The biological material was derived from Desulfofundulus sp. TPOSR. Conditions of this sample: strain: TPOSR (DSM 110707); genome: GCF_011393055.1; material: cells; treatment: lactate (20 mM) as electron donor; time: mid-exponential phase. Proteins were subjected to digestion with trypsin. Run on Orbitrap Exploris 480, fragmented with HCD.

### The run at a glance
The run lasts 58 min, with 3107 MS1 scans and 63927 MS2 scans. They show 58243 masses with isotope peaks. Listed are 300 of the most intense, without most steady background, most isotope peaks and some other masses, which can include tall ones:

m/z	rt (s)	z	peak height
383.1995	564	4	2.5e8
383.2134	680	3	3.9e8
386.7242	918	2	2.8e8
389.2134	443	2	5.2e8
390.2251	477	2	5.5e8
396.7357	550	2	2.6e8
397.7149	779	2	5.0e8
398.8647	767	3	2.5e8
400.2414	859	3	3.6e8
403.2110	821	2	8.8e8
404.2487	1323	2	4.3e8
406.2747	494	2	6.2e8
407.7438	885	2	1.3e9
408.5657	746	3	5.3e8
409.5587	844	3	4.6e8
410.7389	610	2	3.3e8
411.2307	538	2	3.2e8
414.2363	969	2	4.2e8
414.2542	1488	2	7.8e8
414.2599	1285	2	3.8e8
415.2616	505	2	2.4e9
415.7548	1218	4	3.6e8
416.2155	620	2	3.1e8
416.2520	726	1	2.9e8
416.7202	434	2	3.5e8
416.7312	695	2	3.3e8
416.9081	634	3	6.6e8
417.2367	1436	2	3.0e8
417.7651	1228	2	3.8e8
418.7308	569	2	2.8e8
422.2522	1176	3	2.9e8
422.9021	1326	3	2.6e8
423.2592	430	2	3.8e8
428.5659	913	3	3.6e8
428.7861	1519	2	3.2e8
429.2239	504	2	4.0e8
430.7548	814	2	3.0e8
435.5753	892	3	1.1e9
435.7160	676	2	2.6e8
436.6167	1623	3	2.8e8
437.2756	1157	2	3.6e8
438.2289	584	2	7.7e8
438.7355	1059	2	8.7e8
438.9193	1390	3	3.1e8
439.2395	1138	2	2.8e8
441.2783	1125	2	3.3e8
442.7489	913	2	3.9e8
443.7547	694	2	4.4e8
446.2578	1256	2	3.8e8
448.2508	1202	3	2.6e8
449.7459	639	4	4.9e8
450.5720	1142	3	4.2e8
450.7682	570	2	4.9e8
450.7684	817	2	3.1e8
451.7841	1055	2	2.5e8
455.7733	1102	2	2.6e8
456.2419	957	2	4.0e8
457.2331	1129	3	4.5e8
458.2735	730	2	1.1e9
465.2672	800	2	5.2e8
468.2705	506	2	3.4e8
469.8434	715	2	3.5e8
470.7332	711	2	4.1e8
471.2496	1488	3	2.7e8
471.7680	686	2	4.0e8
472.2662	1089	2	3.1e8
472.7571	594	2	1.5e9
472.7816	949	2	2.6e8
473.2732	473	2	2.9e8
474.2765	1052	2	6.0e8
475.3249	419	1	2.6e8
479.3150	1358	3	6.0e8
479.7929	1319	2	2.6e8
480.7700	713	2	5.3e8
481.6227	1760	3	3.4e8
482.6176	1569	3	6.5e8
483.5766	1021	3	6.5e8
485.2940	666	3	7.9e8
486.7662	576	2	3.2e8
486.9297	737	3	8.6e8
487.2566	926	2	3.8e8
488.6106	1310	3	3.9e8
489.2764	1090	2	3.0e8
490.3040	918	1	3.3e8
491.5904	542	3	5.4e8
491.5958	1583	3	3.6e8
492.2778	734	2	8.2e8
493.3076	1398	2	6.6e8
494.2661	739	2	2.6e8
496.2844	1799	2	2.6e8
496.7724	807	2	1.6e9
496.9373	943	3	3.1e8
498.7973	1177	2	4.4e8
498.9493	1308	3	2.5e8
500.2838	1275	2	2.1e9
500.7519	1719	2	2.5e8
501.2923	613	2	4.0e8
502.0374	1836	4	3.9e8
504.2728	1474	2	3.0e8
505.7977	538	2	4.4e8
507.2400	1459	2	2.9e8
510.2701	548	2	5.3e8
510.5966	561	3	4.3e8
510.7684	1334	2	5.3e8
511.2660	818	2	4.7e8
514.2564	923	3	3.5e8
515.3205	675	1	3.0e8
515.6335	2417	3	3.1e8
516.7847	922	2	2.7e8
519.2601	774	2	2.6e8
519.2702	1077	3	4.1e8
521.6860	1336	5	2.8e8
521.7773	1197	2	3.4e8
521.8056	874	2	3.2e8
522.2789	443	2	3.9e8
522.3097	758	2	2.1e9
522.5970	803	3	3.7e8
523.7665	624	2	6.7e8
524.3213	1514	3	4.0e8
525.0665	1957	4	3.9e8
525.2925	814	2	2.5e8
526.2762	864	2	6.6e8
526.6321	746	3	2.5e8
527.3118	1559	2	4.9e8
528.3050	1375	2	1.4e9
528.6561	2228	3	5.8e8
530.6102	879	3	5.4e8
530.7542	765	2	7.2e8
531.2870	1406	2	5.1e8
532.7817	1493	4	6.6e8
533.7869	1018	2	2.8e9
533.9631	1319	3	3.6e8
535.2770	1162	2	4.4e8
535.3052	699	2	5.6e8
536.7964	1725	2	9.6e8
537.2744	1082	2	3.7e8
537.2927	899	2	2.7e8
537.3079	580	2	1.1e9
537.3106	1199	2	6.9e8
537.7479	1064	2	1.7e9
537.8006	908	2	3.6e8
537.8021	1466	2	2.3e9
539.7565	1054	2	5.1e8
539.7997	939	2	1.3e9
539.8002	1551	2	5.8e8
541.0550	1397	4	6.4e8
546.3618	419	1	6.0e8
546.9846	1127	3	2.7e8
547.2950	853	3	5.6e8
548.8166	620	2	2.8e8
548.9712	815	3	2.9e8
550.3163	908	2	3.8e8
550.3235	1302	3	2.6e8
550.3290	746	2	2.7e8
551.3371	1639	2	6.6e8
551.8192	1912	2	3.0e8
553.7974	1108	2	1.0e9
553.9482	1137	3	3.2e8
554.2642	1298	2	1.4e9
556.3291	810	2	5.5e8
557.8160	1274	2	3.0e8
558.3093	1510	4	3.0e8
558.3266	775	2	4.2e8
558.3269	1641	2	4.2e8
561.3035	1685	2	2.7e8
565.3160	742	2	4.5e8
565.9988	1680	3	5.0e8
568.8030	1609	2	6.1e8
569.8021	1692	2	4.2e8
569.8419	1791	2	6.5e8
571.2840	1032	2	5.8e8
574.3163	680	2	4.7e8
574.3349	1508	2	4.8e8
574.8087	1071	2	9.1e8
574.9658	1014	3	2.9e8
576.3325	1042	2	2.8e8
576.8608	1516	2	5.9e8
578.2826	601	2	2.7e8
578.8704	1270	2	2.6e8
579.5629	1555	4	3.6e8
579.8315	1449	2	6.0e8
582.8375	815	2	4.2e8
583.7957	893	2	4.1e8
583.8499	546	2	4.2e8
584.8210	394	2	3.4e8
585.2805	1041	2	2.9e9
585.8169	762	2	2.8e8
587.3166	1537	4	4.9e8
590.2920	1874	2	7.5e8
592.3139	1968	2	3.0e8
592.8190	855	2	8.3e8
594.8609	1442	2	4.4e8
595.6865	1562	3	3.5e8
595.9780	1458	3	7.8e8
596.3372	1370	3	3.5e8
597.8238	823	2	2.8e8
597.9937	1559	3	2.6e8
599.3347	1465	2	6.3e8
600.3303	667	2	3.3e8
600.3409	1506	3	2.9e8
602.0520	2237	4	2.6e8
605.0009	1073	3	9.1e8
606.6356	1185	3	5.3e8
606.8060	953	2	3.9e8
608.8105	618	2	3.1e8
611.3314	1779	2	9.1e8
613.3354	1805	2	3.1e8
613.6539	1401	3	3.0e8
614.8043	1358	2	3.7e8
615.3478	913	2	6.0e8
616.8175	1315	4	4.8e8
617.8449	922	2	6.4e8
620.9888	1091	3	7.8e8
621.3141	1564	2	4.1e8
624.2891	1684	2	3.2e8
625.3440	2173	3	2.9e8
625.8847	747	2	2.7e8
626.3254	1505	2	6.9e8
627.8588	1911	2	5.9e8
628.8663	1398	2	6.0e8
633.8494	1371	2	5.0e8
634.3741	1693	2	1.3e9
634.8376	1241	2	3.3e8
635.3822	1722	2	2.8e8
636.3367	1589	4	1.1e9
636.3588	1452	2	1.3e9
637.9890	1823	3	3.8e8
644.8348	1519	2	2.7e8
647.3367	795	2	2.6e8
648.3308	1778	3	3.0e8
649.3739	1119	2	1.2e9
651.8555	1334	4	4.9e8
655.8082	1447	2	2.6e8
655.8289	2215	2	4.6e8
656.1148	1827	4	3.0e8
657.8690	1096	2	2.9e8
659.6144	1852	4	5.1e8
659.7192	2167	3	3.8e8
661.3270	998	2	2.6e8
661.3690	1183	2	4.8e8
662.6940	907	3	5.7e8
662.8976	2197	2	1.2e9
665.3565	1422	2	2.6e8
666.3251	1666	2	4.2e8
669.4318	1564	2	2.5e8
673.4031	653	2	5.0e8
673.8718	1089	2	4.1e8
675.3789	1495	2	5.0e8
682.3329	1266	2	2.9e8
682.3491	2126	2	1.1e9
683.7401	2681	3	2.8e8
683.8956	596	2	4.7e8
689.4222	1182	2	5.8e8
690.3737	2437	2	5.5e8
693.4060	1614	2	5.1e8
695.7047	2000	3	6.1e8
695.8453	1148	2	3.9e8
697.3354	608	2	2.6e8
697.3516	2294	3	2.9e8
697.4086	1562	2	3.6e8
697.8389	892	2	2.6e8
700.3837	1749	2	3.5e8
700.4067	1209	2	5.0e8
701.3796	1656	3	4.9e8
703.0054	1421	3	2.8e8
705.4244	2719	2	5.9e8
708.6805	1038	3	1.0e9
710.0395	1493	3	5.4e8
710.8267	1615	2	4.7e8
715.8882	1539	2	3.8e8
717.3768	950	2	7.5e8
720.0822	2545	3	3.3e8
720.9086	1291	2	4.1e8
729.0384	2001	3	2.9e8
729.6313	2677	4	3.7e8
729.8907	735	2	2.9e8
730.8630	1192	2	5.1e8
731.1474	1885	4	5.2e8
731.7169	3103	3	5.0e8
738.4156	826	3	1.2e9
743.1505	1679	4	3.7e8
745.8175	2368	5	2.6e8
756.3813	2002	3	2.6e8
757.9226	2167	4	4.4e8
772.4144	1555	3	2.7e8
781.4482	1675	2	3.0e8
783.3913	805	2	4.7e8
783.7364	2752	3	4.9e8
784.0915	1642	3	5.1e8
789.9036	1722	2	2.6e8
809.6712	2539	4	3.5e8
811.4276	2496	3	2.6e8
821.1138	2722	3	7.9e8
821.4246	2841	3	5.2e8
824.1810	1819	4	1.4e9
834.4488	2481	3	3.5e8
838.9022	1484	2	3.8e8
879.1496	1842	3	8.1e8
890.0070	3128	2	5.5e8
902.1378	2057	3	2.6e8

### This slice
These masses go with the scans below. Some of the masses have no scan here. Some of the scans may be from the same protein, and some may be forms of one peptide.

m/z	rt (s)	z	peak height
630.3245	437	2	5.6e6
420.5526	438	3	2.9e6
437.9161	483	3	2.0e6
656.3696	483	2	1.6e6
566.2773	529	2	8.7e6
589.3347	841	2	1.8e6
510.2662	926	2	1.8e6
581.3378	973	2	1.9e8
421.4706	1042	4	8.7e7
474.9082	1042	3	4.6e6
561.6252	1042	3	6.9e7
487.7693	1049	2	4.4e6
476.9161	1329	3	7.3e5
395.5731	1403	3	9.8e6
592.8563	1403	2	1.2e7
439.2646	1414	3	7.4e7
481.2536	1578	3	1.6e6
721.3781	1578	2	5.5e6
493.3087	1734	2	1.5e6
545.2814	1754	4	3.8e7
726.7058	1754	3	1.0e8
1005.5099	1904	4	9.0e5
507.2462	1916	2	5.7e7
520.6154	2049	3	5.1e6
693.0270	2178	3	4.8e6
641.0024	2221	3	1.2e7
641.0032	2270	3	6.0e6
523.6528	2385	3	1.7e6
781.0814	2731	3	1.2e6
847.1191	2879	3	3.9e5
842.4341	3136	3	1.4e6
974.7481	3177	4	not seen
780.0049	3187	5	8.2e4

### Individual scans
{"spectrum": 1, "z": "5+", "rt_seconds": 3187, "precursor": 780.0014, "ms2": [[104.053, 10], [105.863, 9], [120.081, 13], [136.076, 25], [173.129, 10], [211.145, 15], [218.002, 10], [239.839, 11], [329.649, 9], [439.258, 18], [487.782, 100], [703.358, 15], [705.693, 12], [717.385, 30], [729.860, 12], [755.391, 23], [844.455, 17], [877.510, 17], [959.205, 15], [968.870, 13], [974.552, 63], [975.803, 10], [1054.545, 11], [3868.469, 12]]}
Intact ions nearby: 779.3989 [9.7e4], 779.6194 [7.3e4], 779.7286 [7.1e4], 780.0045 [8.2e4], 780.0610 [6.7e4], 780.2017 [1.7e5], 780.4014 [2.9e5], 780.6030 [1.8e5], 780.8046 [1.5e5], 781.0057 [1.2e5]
Candidates:
  GKFAYDYGDVAGLTPLLPMYTLGAEFMPPGIHAGGLR	0.60
  another sequence or form	0.40
Protein: Tryptophan synthase beta chain (trpB, A0A1M6HEH4, Desulfofundulus thermosubterraneus), if the peptide is right
Peak identities:
104.053 → imm. M
120.081 → imm. F
136.076 → imm. Y
211.145 → internal-PL
439.258 → y9^2
487.782 → y10^2
705.693 → y20^3
729.860 → b14^2
755.391 → y15^2
877.510 → y9
974.552 → y10

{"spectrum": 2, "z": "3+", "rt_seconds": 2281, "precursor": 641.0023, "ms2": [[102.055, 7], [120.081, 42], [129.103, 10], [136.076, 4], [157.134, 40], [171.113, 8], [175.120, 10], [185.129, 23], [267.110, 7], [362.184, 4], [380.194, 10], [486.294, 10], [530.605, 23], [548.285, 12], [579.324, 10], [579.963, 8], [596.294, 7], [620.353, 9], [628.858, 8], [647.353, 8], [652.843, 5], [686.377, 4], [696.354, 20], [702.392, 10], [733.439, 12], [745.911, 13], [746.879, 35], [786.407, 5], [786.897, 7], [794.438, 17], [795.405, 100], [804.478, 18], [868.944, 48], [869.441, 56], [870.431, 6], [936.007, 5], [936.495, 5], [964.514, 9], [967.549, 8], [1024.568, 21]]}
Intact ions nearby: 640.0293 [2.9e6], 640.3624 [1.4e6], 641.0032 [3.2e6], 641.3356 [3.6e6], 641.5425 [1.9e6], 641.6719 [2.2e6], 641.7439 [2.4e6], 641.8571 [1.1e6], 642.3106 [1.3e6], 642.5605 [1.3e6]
Candidates:
  AIFPTSLIEQEMTRER	0.90
Protein: Tryptophan synthase beta chain (trpB, A0A1M6HEH4, Desulfofundulus thermosubterraneus)
Peak identities:
102.055 → imm. E
120.081 → imm. F
157.134 → a2
175.120 → y1
185.129 → b2
530.605 → y13^3
596.294 → y9^2
652.843 → y10^2
696.354 → y11^2
746.879 → y12^2
786.407 → y13-H2O^2
786.897 → y13-NH3^2
795.405 → y13^2
868.944 → y14^2
869.441 → y14^2 iso1
Likely also present: SGIGYALQVAFR [z=2] - y5 620.353, y6 733.439, y7 804.478, y9 1024.568

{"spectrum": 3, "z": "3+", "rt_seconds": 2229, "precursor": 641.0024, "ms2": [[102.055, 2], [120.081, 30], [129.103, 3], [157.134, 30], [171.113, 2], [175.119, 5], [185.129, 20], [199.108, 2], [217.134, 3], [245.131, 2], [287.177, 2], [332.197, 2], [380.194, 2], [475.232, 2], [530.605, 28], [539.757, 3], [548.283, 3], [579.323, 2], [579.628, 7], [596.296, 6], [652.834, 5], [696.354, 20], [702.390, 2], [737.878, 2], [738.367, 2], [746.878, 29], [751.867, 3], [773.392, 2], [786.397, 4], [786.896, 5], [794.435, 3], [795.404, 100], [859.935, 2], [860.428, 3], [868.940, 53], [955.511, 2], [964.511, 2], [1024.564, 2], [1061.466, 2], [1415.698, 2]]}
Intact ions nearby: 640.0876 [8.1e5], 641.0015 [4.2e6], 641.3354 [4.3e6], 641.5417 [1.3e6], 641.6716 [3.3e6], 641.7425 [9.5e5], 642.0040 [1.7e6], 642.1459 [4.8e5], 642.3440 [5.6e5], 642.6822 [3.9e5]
The same precursor as scan 2. The peaks in common include scan 2's y1, y9^2, y10^2, y11^2, y12^2, y13^2, y13^3 and y14^2.
Candidates:
  AIFPTSLIEQEMTRER	0.99
Protein: Tryptophan synthase beta chain (trpB, A0A1M6HEH4, Desulfofundulus thermosubterraneus)
Peak identities:
102.055 → imm. E
120.081 → imm. F
157.134 → a2
171.113 → internal-PT-CO
175.119 → y1
185.129 → b2
199.108 → internal-PT
217.134 → internal-FP-CO
245.131 → internal-FP
332.197 → b3
475.232 → y7^2
530.605 → y13^3
539.757 → y8^2
579.628 → y14^3
596.296 → y9^2
652.834 → y10^2
696.354 → y11^2
737.878 → y12-H2O^2
738.367 → y12-NH3^2
746.878 → y12^2
786.397 → y13-H2O^2
786.896 → y13-NH3^2
795.404 → y13^2
859.935 → y14-H2O^2
860.428 → y14-NH3^2
868.940 → y14^2
1061.466 → y8-NH3

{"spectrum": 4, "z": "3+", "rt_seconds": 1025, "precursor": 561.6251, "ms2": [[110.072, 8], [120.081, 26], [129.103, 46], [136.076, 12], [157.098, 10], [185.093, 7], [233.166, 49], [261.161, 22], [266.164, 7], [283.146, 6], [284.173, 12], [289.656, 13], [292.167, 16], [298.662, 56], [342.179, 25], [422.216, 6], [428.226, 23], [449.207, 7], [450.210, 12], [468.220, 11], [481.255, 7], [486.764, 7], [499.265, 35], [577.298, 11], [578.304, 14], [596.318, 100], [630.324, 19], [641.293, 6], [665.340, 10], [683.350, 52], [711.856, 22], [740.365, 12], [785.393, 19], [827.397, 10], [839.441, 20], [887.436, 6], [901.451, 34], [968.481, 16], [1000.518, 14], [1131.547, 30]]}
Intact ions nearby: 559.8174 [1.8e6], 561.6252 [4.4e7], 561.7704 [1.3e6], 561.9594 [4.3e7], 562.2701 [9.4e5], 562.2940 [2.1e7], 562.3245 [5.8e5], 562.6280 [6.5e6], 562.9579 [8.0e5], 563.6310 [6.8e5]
Candidates:
  IFYKYEGVSPAGSHK	0.99
Protein: Tryptophan synthase beta chain (trpB, A0A1M6HEH4, Desulfofundulus thermosubterraneus)
Peak identities:
110.072 → imm. H
120.081 → imm. F
129.103 → y1-H2O
136.076 → imm. Y
157.098 → internal-GV
185.093 → internal-SP
233.166 → a2
261.161 → b2
266.164 → y2-H2O
284.173 → y2
289.656 → y6-H2O^2
292.167 → internal-YK
298.662 → y6^2
342.179 → y7^2
428.226 → y4
449.207 → internal-YEGV
450.210 → internal-PAGSH
481.255 → y5-H2O
499.265 → y5
578.304 → y6-H2O
596.318 → y6
630.324 → y12^2
665.340 → y7-H2O
683.350 → y7
711.856 → y13^2
785.393 → y14^2
827.397 → b6-NH3
839.441 → y9
901.451 → b7
968.481 → y10
1000.518 → b8
1131.547 → y11

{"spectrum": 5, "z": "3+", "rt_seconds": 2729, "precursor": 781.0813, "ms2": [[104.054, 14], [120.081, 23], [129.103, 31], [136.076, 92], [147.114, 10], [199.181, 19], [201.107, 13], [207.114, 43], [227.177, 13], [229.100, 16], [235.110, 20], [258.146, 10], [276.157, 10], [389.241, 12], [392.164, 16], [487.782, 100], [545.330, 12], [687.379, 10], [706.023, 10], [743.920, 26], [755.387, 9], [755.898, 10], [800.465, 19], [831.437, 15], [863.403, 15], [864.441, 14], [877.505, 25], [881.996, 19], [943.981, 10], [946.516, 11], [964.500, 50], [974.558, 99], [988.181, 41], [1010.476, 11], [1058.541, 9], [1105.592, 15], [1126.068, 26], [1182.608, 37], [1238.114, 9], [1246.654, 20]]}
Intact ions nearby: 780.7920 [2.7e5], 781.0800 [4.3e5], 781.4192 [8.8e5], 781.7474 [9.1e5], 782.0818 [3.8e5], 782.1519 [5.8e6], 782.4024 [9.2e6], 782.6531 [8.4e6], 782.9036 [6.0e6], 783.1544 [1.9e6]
Candidates:
  LLPMYTLGAEFMPPGIHAGGLR	0.90
Protein: Tryptophan synthase beta chain (trpB, A0A1M6HEH4, Desulfofundulus thermosubterraneus)
Peak identities:
104.054 → imm. M
120.081 → imm. F
136.076 → imm. Y
199.181 → a2
201.107 → internal-PM-CO
227.177 → b2
229.100 → internal-PM
392.164 → internal-PMY
487.782 → y10^2
755.387 → y15^2
877.505 → y9
943.981 → y18^2
974.558 → y10
1105.592 → y11

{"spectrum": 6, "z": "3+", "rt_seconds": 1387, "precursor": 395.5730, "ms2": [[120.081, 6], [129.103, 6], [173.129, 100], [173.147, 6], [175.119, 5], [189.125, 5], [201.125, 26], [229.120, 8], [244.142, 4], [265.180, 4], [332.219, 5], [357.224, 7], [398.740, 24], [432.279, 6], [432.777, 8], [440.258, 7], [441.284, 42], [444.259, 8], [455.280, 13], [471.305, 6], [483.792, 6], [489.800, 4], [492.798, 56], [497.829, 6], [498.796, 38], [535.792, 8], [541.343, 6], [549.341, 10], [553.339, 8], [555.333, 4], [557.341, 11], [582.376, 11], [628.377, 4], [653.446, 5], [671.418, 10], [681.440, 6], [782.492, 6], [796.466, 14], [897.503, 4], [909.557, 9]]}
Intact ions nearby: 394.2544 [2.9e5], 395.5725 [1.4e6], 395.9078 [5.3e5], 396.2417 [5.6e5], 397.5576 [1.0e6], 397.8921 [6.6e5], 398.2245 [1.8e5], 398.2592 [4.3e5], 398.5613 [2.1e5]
Candidates:
  SLSRLPKVDLG	0.99
Protein: Tryptophan synthase beta chain (trpB, A0A1M6HEH4, Desulfofundulus thermosubterraneus)
Peak identities:
173.129 → a2
189.125 → y2
201.125 → b2
229.120 → internal-DL
244.142 → internal-SR
357.224 → internal-LSR
432.279 → b8-H2O^2
432.777 → b8-NH3^2
441.284 → b8^2
444.259 → b4
483.792 → y9-H2O^2
489.800 → b9-H2O^2
492.798 → y9^2
498.796 → b9^2
549.341 → y10^2
553.339 → internal-PKVDL
555.333 → b10^2
557.341 → b5
628.377 → y6
782.492 → b7

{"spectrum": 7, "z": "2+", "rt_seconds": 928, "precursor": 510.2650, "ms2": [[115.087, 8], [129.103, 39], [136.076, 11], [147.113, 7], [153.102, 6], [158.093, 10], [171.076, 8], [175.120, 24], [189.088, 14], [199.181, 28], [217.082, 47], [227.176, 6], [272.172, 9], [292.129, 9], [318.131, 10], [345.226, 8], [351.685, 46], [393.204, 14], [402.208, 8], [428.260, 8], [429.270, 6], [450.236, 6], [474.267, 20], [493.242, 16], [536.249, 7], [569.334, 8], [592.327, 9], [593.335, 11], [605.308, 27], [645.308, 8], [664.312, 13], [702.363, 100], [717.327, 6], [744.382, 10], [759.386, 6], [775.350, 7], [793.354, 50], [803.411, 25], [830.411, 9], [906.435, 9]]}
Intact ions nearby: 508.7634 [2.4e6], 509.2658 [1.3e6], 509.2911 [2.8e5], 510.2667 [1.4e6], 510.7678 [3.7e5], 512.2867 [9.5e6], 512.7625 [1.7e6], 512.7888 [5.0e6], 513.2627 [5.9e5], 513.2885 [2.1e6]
Candidates:
  LIEQEMTR	0.99
Protein: Tryptophan synthase beta chain (trpB, A0A1M6HEH4, Desulfofundulus thermosubterraneus)
Peak identities:
158.093 → y1-NH3
175.120 → y1
199.181 → a2
227.176 → b2
536.249 → y4
664.312 → y5
775.350 → y6-H2O
793.354 → y6
906.435 → y7

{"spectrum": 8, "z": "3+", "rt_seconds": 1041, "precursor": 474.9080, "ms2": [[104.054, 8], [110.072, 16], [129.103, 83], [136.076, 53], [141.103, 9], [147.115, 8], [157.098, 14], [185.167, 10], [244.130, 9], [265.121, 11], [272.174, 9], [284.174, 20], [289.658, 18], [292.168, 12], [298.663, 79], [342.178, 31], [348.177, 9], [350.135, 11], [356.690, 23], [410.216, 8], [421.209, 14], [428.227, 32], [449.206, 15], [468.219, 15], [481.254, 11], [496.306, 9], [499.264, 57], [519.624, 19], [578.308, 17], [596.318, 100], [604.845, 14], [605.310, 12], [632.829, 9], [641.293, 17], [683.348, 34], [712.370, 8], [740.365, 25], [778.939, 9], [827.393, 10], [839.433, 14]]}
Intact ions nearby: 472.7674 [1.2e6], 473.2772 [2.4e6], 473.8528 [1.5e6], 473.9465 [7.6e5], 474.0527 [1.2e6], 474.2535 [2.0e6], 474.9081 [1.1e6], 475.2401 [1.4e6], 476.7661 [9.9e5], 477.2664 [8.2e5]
Compared with scan 4, this peptide measures about 260.15 Da lighter. The two peak together, so the shorter may have broken off the longer in the ion source. Shared peaks include that scan's y2, y4, y5, y6, y6^2, y7, y7^2 and y9. Shifted by that mass: scan 4's b7 to 641.293 (b5 here), b8 to 740.365 (b6 here).
Candidates:
  YKYEGVSPAGSHK	0.99
Protein: Tryptophan synthase beta chain (trpB, A0A1M6HEH4, Desulfofundulus thermosubterraneus)
Peak identities:
110.072 → imm. H
129.103 → y1-H2O
136.076 → imm. Y
147.115 → y1
157.098 → internal-GV
244.130 → internal-GVS
284.174 → y2
289.658 → y6-H2O^2
292.168 → b2
298.663 → y6^2
342.178 → y7^2
350.135 → internal-YEG
410.216 → y4-H2O
421.209 → internal-KYE
428.227 → y4
449.206 → internal-YEGV
481.254 → y5-H2O
499.264 → y5
578.308 → y6-H2O
596.318 → y6
641.293 → b5
683.348 → y7
712.370 → a6
740.365 → b6
827.393 → b7
839.433 → y9

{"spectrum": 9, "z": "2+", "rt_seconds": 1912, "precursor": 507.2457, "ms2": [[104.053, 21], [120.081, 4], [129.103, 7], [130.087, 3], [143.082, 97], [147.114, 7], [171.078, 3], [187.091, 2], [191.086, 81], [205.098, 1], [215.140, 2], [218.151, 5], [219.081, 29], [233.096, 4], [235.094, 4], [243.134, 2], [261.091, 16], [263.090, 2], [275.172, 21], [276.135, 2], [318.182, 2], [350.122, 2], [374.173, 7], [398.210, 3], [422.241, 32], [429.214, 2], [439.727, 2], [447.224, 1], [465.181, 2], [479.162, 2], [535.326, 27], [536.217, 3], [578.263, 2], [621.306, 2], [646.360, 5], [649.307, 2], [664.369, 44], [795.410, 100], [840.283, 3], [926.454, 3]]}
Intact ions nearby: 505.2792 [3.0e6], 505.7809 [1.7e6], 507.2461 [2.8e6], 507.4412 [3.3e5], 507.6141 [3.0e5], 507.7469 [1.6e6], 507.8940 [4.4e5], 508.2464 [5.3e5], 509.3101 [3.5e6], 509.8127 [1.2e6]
Candidates:
  SMMEIFGAK	0.99
Protein: Tryptophan synthase beta chain (trpB, A0A1M6HEH4, Desulfofundulus thermosubterraneus)
Peak identities:
104.053 → imm. M
120.081 → imm. F
129.103 → y1-H2O
130.087 → y1-NH3
147.114 → y1
191.086 → a2
205.098 → internal-FG
215.140 → internal-EI-CO
218.151 → y2
219.081 → b2
233.096 → internal-ME-CO
235.094 → internal-MM-CO
243.134 → internal-EI
261.091 → internal-ME
263.090 → internal-MM
275.172 → y3
276.135 → internal-FGA
318.182 → internal-IFG
350.122 → b3
374.173 → internal-MEI
398.210 → y7^2
422.241 → y4
447.224 → internal-EIFG
479.162 → b4
535.326 → y5
646.360 → y6-H2O
664.369 → y6
795.410 → y7
926.454 → y8

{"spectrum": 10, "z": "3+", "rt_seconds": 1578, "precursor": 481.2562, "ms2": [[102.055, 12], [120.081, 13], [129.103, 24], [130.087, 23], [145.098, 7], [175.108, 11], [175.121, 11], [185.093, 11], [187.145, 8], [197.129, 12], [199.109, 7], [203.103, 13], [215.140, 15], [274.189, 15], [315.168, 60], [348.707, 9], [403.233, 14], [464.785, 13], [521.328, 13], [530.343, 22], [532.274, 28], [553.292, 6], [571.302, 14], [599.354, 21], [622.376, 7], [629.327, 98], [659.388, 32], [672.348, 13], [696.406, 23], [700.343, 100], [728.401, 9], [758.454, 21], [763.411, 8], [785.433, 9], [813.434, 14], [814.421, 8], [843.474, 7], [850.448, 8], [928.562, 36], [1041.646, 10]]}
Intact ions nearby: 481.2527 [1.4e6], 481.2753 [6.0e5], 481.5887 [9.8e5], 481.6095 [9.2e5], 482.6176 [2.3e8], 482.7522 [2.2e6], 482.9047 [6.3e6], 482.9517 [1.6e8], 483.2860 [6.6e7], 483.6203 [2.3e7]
Candidates:
  ERWVEIPEEVR	0.99
Protein: Tryptophan synthase beta chain (trpB, A0A1M6HEH4, Desulfofundulus thermosubterraneus)
Peak identities:
102.055 → a1
175.121 → y1
274.189 → y2
315.168 → y5^2
403.233 → y3
532.274 → y4
553.292 → b4-H2O
571.302 → b4
629.327 → y5
672.348 → a5
700.343 → b5
785.433 → a6
813.434 → b6

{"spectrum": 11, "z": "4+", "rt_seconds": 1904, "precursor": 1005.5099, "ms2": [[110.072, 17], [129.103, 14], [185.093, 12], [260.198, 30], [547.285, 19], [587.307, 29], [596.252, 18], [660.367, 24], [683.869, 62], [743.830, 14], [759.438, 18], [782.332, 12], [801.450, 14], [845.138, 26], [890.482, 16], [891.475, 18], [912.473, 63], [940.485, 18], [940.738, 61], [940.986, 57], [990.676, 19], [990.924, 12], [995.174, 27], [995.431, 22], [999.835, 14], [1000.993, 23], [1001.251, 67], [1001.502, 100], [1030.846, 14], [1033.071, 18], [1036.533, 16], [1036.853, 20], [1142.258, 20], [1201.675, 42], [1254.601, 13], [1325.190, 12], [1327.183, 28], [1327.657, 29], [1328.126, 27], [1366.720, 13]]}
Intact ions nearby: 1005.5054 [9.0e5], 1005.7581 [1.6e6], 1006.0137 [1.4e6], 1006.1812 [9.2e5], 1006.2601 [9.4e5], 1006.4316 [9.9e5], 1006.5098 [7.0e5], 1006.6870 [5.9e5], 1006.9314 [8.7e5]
Candidates:
  EMPTHWYNIQADMPQLPRPPLHP[+15.9949]VT[+27.9949]GKPVGPDDLK	0.20
  EMPTHWYNIQADMPQLPRPPLHPVT[+27.9949]GKP[+15.9949]VGPDDLK	0.20
  another sequence or form	0.60
Localization is not certain.
Protein: Tryptophan synthase beta chain (trpB, A0A1M6HEH4, Desulfofundulus thermosubterraneus), if the peptide is right
Peak identities for the first candidate:
110.072 → imm. H
129.103 → y1-H2O
260.198 → y2
587.307 → y5
596.252 → b5
683.869 → y13^2
743.830 → b12^2
782.332 → b6
801.450 → y22^3
940.485 → y33^4
940.738 → y33^4 iso1
940.986 → y33^4 iso2
1001.251 → p-NH3^4
1001.502 → p-NH3^4 iso1
1201.675 → y22^2
1366.720 → y13

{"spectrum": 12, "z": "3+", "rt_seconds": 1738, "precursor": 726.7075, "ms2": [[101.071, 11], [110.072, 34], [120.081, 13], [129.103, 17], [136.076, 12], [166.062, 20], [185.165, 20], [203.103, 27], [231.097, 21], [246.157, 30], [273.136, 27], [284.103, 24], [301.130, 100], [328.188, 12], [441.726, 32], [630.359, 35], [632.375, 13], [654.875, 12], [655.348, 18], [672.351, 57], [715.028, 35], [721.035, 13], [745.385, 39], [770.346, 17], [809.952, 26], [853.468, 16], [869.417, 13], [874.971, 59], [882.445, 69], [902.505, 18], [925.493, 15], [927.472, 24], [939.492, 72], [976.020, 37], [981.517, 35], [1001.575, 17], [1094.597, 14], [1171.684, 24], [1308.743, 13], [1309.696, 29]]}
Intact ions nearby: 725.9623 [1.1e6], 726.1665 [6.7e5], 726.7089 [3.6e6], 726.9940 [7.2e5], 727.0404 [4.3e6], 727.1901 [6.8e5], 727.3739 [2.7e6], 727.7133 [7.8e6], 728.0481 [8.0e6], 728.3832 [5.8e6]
Candidates:
  YHGDSPLVSQLVHD[+14.0157]GVAE[+14.0157]AR	0.75
  YHGDSPLVSQLVHDGVAE[+14.0157]AR[+14.0157]	0.10
Localization is not certain.
Protein: Tryptophan synthase beta chain (trpB, A0A1M6HEH4, Desulfofundulus thermosubterraneus)
Peak identities for the first candidate:
101.071 → imm. Q
110.072 → imm. H
136.076 → imm. Y
246.157 → y2
273.136 → a2
301.130 → b2
441.726 → y8^2
655.348 → y12^2
672.351 → y19^3
721.035 → p-NH3^3
745.385 → y7
770.346 → b7
809.952 → y15^2
853.468 → y16^2
869.417 → b8
882.445 → y8
939.492 → y18^2
981.517 → y9
1094.597 → y10
1309.696 → y12

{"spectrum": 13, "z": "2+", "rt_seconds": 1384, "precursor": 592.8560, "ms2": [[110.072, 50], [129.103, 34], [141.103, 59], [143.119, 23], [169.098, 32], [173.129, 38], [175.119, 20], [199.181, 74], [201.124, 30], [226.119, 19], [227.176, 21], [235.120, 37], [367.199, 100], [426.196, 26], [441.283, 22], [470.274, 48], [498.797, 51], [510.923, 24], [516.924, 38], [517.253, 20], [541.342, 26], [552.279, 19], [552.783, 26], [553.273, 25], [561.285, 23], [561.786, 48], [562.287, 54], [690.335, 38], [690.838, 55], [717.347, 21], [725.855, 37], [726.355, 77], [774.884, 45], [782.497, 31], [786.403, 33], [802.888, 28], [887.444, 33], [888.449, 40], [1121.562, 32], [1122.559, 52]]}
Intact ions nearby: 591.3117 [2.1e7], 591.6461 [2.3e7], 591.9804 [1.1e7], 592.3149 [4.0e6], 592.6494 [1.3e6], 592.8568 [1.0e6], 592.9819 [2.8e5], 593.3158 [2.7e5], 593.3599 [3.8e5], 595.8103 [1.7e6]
Same neutral mass as scan 6, in a different charge state and at about the same time. Recurring here: that scan's b2, b7, b8^2 and b9^2.
Candidates:
  SLSRLPKVDLG	0.90
Protein: Tryptophan synthase beta chain (trpB, A0A1M6HEH4, Desulfofundulus thermosubterraneus)
Peak identities:
173.129 → a2
201.124 → b2
441.283 → b8^2
498.797 → b9^2
782.497 → b7

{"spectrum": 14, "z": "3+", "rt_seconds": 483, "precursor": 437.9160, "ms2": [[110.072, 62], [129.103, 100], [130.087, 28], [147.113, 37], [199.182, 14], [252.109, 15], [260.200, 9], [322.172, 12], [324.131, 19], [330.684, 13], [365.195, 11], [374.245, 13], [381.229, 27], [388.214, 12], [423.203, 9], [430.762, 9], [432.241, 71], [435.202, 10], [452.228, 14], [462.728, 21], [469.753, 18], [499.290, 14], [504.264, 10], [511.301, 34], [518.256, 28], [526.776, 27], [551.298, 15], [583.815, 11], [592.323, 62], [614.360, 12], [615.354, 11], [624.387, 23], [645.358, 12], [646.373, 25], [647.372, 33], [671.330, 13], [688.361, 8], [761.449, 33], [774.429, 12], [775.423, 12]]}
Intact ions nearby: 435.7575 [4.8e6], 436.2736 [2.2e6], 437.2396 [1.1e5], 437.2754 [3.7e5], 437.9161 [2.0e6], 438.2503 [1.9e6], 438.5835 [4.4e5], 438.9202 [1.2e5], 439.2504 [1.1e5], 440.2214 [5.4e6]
Candidates:
  KGEHVHIHNLK	0.99
Protein: (2R)-sulfolactate sulfo-lyase subunit alpha (SAMN02745219_00776, A0A1M6CVQ7, Desulfofundulus thermosubterraneus)
Peak identities:
110.072 → imm. H
129.103 → y1-H2O
130.087 → y1-NH3
147.113 → y1
252.109 → internal-HN
260.200 → y2
324.131 → internal-GEH
365.195 → internal-IHN
374.245 → y3
381.229 → y6^2
388.214 → internal-HIH
423.203 → internal-GEHV
430.762 → y7^2
432.241 → p-NH3^3
435.202 → b4-NH3
452.228 → b4
469.753 → b8^2
499.290 → y8^2
511.301 → y4
518.256 → b9-NH3^2
526.776 → b9^2
551.298 → b5
583.815 → y10-NH3^2
592.323 → y10^2
624.387 → y5
671.330 → b6-NH3
688.361 → b6
761.449 → y6

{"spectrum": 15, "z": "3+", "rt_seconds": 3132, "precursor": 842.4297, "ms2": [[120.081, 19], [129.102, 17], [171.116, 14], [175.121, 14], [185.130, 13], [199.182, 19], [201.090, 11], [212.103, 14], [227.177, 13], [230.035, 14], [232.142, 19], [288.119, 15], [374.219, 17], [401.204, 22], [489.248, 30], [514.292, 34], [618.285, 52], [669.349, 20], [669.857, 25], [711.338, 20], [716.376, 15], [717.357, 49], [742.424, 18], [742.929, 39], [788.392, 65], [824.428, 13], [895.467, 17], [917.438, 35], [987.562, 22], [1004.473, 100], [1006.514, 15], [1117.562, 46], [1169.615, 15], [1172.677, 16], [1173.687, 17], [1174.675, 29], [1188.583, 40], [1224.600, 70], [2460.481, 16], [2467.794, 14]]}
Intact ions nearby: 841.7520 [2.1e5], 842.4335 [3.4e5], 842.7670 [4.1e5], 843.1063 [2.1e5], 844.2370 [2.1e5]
Candidates:
  ILSAEPDSPGSLGIAISEAVEDAAGR	0.99
Protein: Tryptophan synthase beta chain (trpB, A0A1M6HEH4, Desulfofundulus thermosubterraneus)
Peak identities:
175.121 → y1
185.130 → internal-IA
199.182 → a2
201.090 → internal-AE
227.177 → b2
232.142 → y2
288.119 → internal-SAE
374.219 → y4
401.204 → internal-LSAE
489.248 → y5
514.292 → b5
618.285 → y6
717.357 → y7
788.392 → y8
917.438 → y9
1004.473 → y10
1006.514 → y21^2
1117.562 → y11
1188.583 → y12
1224.600 → b13

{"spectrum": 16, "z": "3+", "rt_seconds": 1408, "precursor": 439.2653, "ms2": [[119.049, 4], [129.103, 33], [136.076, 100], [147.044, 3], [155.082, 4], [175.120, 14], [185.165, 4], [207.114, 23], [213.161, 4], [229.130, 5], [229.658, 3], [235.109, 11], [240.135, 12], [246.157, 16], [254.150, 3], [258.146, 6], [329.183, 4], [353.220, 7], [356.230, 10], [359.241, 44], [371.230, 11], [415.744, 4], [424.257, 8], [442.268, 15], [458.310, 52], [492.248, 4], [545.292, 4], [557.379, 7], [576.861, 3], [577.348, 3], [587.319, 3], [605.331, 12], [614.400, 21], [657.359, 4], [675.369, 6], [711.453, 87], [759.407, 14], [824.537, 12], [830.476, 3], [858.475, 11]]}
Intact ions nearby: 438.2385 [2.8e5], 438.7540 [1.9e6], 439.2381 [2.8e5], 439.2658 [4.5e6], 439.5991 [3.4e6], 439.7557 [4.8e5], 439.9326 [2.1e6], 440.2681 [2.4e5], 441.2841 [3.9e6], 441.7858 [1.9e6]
Candidates: unassigned

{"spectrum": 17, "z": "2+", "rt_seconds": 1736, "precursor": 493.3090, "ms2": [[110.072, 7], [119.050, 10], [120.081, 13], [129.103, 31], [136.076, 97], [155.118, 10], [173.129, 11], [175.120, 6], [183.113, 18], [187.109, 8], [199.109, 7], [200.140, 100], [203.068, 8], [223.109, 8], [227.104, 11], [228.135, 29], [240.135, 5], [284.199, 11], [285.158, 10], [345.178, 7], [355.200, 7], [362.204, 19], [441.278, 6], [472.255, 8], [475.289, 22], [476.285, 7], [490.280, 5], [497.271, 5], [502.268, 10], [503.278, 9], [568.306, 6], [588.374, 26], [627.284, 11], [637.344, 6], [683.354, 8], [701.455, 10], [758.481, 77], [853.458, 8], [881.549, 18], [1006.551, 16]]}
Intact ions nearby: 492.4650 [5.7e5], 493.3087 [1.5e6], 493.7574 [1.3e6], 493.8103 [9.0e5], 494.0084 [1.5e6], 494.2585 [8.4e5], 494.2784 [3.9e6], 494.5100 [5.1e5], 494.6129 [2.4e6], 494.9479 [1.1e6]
Candidates:
  NIGLLLNTK	0.50
  NLGLLLNTK	0.50
The I/L forms fit the peaks equally well.
Protein: Dipicolinate synthase subunit B (GFC01_09215, A0A6N7ISK3, Desulfofundulus thermobenzoicus)
Peak identities for the first candidate:
129.103 → y1-H2O
200.140 → a2
228.135 → b2
284.199 → internal-IGL
285.158 → b3
345.178 → y3-NH3
362.204 → y3
475.289 → y4
588.374 → y5
701.455 → y6
758.481 → y7

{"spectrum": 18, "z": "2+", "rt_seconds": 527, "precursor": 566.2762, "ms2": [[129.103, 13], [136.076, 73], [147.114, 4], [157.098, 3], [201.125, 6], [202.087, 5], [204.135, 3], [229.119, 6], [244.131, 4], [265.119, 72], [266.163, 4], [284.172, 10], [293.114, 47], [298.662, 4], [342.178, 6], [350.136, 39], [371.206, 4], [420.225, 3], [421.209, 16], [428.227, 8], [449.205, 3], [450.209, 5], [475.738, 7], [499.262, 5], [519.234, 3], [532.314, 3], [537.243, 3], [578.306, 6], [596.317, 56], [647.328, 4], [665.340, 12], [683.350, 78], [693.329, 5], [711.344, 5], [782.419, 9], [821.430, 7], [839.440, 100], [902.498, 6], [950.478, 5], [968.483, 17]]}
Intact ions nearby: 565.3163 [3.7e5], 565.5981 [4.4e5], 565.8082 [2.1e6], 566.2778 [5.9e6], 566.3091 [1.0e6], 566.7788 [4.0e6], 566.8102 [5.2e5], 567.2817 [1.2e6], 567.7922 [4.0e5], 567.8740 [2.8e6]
Compared with scan 8, the neutral mass is about 291.16 Da lighter. Recurring here: that scan's y2, y4, y5, y6, y6^2, y7, y7^2 and y9. Moved by the same mass: scan 8's b5 to 350.136 (b3 here), b6 to 449.205 (b4 here).
Candidates:
  YEGVSPAGSHK	0.99
Protein: Tryptophan synthase beta chain (trpB, A0A1M6HEH4, Desulfofundulus thermosubterraneus)
Peak identities:
129.103 → y1-H2O
136.076 → imm. Y
147.114 → y1
157.098 → internal-GV
244.131 → internal-GVS
265.119 → a2
266.163 → y2-H2O
284.172 → y2
293.114 → b2
298.662 → y6^2
342.178 → y7^2
350.136 → b3
371.206 → y3
420.225 → y9^2
421.209 → a4
428.227 → y4
449.205 → b4
450.209 → internal-PAGSH
475.738 → y10-H2O^2
499.262 → y5
578.306 → y6-H2O
596.317 → y6
665.340 → y7-H2O
683.350 → y7
782.419 → y8
821.430 → y9-H2O
839.440 → y9
950.478 → y10-H2O
968.483 → y10

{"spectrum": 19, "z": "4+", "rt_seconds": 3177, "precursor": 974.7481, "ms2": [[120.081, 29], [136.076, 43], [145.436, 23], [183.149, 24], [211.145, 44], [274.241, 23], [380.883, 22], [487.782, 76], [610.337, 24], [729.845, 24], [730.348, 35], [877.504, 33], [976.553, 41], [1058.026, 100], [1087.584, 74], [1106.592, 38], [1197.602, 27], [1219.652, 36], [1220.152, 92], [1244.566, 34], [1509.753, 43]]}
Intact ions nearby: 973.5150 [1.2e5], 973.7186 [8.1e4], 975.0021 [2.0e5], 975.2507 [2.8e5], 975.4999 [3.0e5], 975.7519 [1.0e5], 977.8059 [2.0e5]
Candidates:
  GKFAYDYGDVAGLTPLLPMYTLGAEFMPPGIHAGGLR	0.60
  another sequence or form	0.40
Protein: Tryptophan synthase beta chain (trpB, A0A1M6HEH4, Desulfofundulus thermosubterraneus), if the peptide is right
Peak identities:
120.081 → imm. F
136.076 → imm. Y
183.149 → internal-PL-CO
211.145 → internal-PL
487.782 → y10^2
610.337 → y6
729.845 → b14^2
730.348 → b14^2 iso1
877.504 → y9
1058.026 → y20^2
1219.652 → y23^2
1220.152 → y23^2 iso1
1244.566 → b12
1509.753 → y15

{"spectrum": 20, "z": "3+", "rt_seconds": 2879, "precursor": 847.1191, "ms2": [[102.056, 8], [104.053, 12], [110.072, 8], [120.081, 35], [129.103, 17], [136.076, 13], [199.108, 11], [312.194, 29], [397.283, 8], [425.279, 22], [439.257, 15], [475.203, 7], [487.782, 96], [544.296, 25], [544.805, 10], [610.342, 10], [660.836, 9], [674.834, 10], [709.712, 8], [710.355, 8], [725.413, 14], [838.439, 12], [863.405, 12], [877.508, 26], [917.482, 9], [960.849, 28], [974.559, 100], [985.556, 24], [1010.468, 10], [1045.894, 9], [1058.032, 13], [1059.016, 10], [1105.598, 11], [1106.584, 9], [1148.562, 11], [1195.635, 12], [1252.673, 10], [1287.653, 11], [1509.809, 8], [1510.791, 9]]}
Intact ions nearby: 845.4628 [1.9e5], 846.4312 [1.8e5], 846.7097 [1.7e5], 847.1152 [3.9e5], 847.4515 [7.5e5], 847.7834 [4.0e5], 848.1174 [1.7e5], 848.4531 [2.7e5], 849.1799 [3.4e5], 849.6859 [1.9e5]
Against scan 5, this peptide measures about 198.11 Da heavier. Recurring here: that scan's y9, y10, y10^2 and y11. Moved by the same mass: scan 5's b2 to 425.279 (b4 here).
Candidates:
  TPLLPMYTLGAEFMPPGIHAGGLR	0.90
Protein: Tryptophan synthase beta chain (trpB, A0A1M6HEH4, Desulfofundulus thermosubterraneus)
Peak identities:
102.056 → imm. E
104.053 → imm. M
110.072 → imm. H
120.081 → imm. F
136.076 → imm. Y
199.108 → b2
312.194 → b3
397.283 → a4
425.279 → b4
439.257 → y9^2
487.782 → y10^2
610.342 → y6
877.508 → y9
917.482 → b8
974.559 → y10
1058.032 → y20^2
1105.598 → y11
1252.673 → y12
1287.653 → b12

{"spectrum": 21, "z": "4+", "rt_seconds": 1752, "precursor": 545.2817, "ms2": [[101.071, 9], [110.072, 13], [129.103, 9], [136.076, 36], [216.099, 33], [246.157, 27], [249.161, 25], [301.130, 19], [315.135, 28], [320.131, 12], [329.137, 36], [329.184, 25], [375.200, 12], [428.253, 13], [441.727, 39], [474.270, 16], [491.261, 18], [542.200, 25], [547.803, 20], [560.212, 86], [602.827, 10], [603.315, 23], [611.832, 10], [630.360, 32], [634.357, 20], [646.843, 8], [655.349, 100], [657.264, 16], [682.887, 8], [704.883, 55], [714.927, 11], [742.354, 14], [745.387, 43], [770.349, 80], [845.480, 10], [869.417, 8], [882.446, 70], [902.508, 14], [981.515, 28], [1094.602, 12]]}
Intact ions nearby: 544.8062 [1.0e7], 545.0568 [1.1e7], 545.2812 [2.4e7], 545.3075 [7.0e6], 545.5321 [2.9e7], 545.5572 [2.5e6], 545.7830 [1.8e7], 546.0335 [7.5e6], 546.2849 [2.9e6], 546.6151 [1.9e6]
Candidates:
  YHGDSPLVSQLVHDGVAE[+14.0157]AR[+14.0157]	0.75
  YHGDSPLVSQLVHD[+14.0157]GVAE[+14.0157]AR	0.15
  another sequence or form	0.10
Localization is not certain.
Protein: Tryptophan synthase beta chain (trpB, A0A1M6HEH4, Desulfofundulus thermosubterraneus)
Peak identities for the first candidate:
101.071 → imm. Q
110.072 → imm. H
136.076 → imm. Y
216.099 → internal-SQ
301.130 → b2
320.131 → b6-H2O^2
329.137 → b6^2
329.184 → internal-SQL
428.253 → internal-LVSQ
441.727 → y8^2
474.270 → y4
491.261 → y9^2
542.200 → b5-H2O
547.803 → y10^2
560.212 → b5
602.827 → y11-H2O^2
603.315 → y11-NH3^2
611.832 → y11^2
630.360 → y6
655.349 → y12^2
657.264 → b6
704.883 → y13^2
742.354 → a7
745.387 → y7
770.349 → b7
869.417 → b8
882.446 → y8
981.515 → y9
1094.602 → y10

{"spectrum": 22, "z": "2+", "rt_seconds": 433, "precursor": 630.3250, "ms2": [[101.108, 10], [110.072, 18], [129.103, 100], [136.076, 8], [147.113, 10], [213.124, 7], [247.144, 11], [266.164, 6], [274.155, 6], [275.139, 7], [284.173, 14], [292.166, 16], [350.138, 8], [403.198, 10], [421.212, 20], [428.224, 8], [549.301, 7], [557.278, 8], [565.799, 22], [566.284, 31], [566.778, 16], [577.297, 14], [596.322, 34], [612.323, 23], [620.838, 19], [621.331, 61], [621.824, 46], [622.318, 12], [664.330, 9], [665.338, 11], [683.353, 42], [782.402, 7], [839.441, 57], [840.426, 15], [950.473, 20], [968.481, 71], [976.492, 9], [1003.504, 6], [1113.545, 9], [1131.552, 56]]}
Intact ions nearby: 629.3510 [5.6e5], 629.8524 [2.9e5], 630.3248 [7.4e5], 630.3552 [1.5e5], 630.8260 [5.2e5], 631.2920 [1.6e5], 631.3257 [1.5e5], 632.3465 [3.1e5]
Against scan 18, the neutral mass is about 128.10 Da heavier. Shared peaks include scan 18's y1, y2, y4, y6, y7, y8, y9 and y10. Shifted by that mass: scan 18's b2 to 421.212 (b3 here), b4 to 577.297 (b5 here).
Candidates:
  KYEGVSPAGSHK	0.99
Protein: Tryptophan synthase beta chain (trpB, A0A1M6HEH4, Desulfofundulus thermosubterraneus)
Peak identities:
101.108 → a1
110.072 → imm. H
129.103 → y1-H2O
136.076 → imm. Y
147.113 → y1
266.164 → y2-H2O
274.155 → b2-H2O
275.139 → b2-NH3
284.173 → y2
292.166 → b2
350.138 → internal-YEG
403.198 → b3-H2O
421.212 → b3
428.224 → y4
557.278 → b11^2
566.284 → y11^2
577.297 → b5
596.322 → y6
621.331 → p-H2O^2
621.824 → p-NH3^2
664.330 → b6
665.338 → y7-H2O
683.353 → y7
782.402 → y8
839.441 → y9
950.473 → y10-H2O
968.481 → y10
976.492 → b10
1113.545 → b11
1131.552 → y11

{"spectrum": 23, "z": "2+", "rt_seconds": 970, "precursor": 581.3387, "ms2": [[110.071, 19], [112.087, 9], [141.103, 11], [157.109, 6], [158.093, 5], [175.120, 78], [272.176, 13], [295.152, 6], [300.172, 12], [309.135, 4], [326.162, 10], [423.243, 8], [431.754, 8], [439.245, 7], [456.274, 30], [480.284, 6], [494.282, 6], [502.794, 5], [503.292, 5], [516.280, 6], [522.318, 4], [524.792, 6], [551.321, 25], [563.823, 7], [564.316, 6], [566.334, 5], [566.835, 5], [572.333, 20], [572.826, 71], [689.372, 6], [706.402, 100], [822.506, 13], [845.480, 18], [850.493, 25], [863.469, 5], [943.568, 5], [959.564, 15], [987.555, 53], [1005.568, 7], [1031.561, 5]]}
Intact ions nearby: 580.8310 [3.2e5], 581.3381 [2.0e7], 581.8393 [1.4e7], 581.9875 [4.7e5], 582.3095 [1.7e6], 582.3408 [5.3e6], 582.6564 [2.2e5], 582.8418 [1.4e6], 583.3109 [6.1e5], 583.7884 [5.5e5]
Candidates:
  LWRPSPLHR	0.99
Protein: Tryptophan synthase beta chain (trpB, A0A1M6HEH4, Desulfofundulus thermosubterraneus)
Peak identities:
110.071 → imm. H
112.087 → imm. R-NH3
157.109 → y1-H2O
158.093 → y1-NH3
175.120 → y1
272.176 → a2
295.152 → y2-NH3
300.172 → b2
423.243 → y7-NH3^2
431.754 → y7^2
439.245 → b3-NH3
456.274 → b3
494.282 → b8^2
516.280 → y8-NH3^2
522.318 → y4
524.792 → y8^2
572.333 → p-H2O^2
572.826 → p-NH3^2
689.372 → y6-NH3
706.402 → y6
822.506 → a7
845.480 → y7-NH3
850.493 → b7
959.564 → a8
987.555 → b8
1031.561 → y8-NH3

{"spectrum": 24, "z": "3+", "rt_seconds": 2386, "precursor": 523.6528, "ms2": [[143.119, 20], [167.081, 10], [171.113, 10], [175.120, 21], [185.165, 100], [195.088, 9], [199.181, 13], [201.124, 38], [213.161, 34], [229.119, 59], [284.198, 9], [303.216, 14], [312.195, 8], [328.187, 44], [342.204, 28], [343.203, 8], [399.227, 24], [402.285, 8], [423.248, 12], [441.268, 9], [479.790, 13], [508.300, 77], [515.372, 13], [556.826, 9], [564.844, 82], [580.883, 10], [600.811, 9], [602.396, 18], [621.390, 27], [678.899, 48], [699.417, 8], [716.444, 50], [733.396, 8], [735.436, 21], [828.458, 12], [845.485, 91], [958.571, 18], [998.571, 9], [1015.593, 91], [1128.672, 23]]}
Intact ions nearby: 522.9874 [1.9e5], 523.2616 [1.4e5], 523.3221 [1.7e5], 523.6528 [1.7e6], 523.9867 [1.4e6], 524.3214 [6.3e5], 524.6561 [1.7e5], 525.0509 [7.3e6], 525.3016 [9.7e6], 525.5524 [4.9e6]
Candidates:
  VLDLLGIENSLVKR	0.99
Protein: Flavin prenyltransferase UbiX (ubiX, A0A1M6A7S6, Desulfofundulus thermosubterraneus)
Peak identities:
143.119 → internal-LG-CO
171.113 → internal-LG
175.120 → y1
185.165 → a2
201.124 → internal-SL
213.161 → b2
229.119 → internal-LD
284.198 → internal-LLG
303.216 → y2
328.187 → b3
342.204 → internal-LDL
399.227 → internal-DLLG
402.285 → y3
423.248 → y7^2
441.268 → b4
479.790 → y8^2
508.300 → y9^2
515.372 → y4
564.844 → y10^2
602.396 → y5
621.390 → y11^2
678.899 → y12^2
699.417 → y6-NH3
716.444 → y6
735.436 → y13^2
828.458 → y7-NH3
845.485 → y7
958.571 → y8
998.571 → y9-NH3
1015.593 → y9
1128.672 → y10

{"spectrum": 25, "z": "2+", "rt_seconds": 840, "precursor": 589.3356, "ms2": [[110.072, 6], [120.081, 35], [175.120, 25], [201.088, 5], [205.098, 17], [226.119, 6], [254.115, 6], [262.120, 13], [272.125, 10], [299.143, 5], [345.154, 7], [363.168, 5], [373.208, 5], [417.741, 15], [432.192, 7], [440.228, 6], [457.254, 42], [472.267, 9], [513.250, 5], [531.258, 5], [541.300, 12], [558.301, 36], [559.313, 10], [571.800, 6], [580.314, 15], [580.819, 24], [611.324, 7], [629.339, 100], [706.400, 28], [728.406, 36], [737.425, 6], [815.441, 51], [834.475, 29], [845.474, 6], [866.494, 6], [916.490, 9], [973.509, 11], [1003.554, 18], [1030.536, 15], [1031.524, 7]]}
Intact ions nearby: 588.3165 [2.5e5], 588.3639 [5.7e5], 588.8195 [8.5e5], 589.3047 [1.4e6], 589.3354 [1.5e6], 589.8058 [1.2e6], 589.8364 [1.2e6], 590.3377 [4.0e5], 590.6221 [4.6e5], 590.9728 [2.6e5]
Candidates:
  LW[+15.9949]RPSPLHR	0.40
  another sequence or form	0.60
Protein: Tryptophan synthase beta chain (trpB, A0A1M6HEH4, Desulfofundulus thermosubterraneus), if the peptide is right
Peak identities:
110.072 → imm. H
175.120 → y1
472.267 → b3
580.819 → p-NH3^2
706.400 → y6
845.474 → y7-NH3
866.494 → b7
1003.554 → b8

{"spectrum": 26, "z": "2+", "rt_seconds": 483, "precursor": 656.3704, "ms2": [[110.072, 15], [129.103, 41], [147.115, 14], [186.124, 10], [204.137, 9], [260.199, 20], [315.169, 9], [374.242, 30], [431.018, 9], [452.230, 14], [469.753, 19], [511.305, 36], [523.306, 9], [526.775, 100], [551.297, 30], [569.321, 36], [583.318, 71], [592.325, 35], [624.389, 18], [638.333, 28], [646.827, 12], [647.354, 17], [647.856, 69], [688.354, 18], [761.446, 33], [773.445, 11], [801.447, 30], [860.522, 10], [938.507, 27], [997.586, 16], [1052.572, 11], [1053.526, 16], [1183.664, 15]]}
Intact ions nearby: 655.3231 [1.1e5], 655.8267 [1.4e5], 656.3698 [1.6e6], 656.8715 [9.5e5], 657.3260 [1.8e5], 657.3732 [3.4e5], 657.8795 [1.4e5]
The same neutral mass as scan 14, at another charge and at about the same time. Shared peaks include scan 14's b9^2, y1, y2, y3, y4, y5, y6 and y10^2.
Candidates:
  KGEHVHIHNLK	0.99
Protein: (2R)-sulfolactate sulfo-lyase subunit alpha (SAMN02745219_00776, A0A1M6CVQ7, Desulfofundulus thermosubterraneus)
Peak identities:
110.072 → imm. H
129.103 → y1-H2O
147.115 → y1
186.124 → b2
260.199 → y2
315.169 → b3
374.242 → y3
452.230 → b4
469.753 → b8^2
511.305 → y4
523.306 → a5
526.775 → b9^2
551.297 → b5
583.318 → b10^2
592.325 → y10^2
624.389 → y5
647.354 → p-H2O^2
647.856 → p-NH3^2
688.354 → b6
761.446 → y6
773.445 → a7
801.447 → b7
860.522 → y7
938.507 → b8
997.586 → y8
1183.664 → y10

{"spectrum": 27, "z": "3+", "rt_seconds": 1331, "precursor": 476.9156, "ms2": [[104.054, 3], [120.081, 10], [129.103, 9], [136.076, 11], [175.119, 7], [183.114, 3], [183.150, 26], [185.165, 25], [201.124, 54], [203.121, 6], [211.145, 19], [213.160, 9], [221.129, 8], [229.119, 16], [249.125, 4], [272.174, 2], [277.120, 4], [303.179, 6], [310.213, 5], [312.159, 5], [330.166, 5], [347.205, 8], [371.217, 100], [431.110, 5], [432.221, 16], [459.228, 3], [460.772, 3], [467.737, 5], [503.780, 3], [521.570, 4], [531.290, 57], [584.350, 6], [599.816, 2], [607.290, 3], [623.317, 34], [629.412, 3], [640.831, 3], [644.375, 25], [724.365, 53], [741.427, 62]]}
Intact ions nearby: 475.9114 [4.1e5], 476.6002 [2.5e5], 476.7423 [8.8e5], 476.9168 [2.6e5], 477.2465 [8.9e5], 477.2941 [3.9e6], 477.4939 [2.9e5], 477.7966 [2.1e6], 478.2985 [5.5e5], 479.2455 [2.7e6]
Candidates:
  MVYDYQVNLKR	0.70
  another sequence or form	0.30
Protein: Beta-lactamase class A (SAMN02745219_01655, A0A1M6G769, Desulfofundulus thermosubterraneus), if the peptide is right
Peak identities:
104.054 → imm. M
136.076 → imm. Y
175.119 → y1
203.121 → a2
460.772 → y7^2
599.816 → y9^2
629.412 → y5
640.831 → y10-NH3^2

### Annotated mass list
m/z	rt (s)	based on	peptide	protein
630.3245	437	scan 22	KYEGVSPAGSHK	trpB
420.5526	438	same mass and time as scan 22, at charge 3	KYEGVSPAGSHK	trpB
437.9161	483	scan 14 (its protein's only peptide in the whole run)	KGEHVHIHNLK	(2R)-sulfolactate sulfo-lyase subunit alpha (A0A1M6CVQ7) (rests on one peptide)
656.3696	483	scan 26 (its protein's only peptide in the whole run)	KGEHVHIHNLK	(2R)-sulfolactate sulfo-lyase subunit alpha (A0A1M6CVQ7) (rests on one peptide)
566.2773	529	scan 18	YEGVSPAGSHK	trpB
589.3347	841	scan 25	LW[+15.9949]RPSPLHR (only a guess)	trpB, if the peptide is right
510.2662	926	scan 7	LIEQEMTR	trpB
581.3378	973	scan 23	LWRPSPLHR	trpB
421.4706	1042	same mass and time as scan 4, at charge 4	IFYKYEGVSPAGSHK	trpB
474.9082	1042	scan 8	YKYEGVSPAGSHK	trpB
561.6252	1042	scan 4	IFYKYEGVSPAGSHK	trpB
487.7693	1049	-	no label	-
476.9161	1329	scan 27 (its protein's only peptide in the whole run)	MVYDYQVNLKR (uncertain)	Beta-lactamase class A (A0A1M6G769), if the peptide is right (rests on one peptide)
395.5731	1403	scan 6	SLSRLPKVDLG	trpB
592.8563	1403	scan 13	SLSRLPKVDLG	trpB
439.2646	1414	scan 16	no label	-
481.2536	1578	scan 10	ERWVEIPEEVR	trpB
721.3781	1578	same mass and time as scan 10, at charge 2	ERWVEIPEEVR	trpB
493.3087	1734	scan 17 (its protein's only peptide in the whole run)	NIGLLLNTK (I or L uncertain)	Dipicolinate synthase subunit B (A0A6N7ISK3) (rests on one peptide)
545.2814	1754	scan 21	YHGDSPLVSQLVHDGVAE[+14.0157]AR[+14.0157] (site uncertain)	trpB
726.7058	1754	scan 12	YHGDSPLVSQLVHD[+14.0157]GVAE[+14.0157]AR (site uncertain)	trpB
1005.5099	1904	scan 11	EMPTHWYNIQADMPQLPRPPLHP[+15.9949]VT[+27.9949]GKPVGPDDLK (only a guess)	trpB, if the peptide is right
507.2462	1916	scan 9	SMMEIFGAK	trpB
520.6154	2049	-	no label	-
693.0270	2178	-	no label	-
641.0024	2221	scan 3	AIFPTSLIEQEMTRER	trpB
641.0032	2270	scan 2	AIFPTSLIEQEMTRER	trpB
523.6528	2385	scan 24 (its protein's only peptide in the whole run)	VLDLLGIENSLVKR	ubiX (rests on one peptide)
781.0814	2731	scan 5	LLPMYTLGAEFMPPGIHAGGLR	trpB
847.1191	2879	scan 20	TPLLPMYTLGAEFMPPGIHAGGLR	trpB
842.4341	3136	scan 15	ILSAEPDSPGSLGIAISEAVEDAAGR	trpB
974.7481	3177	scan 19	GKFAYDYGDVAGLTPLLPMYTLGAEFMPPGIHAGGLR (uncertain)	trpB, if the peptide is right
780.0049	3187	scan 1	GKFAYDYGDVAGLTPLLPMYTLGAEFMPPGIHAGGLR (uncertain)	trpB, if the peptide is right

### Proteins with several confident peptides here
- Scans 2, 3, 4, 5, 6, 7, 8, 9, 10, 12, 13, 15, 18, 20, 21, 22 and 23: 14 peptides of Tryptophan synthase beta chain (trpB, A0A1M6HEH4, Desulfofundulus thermosubterraneus). These scans cover residues 47-71, 76-84, 98-112, 172-180, 195-220, 316-359 and 444-454 of its 454 residues. Scans 1, 11, 19 and 25 may belong here too.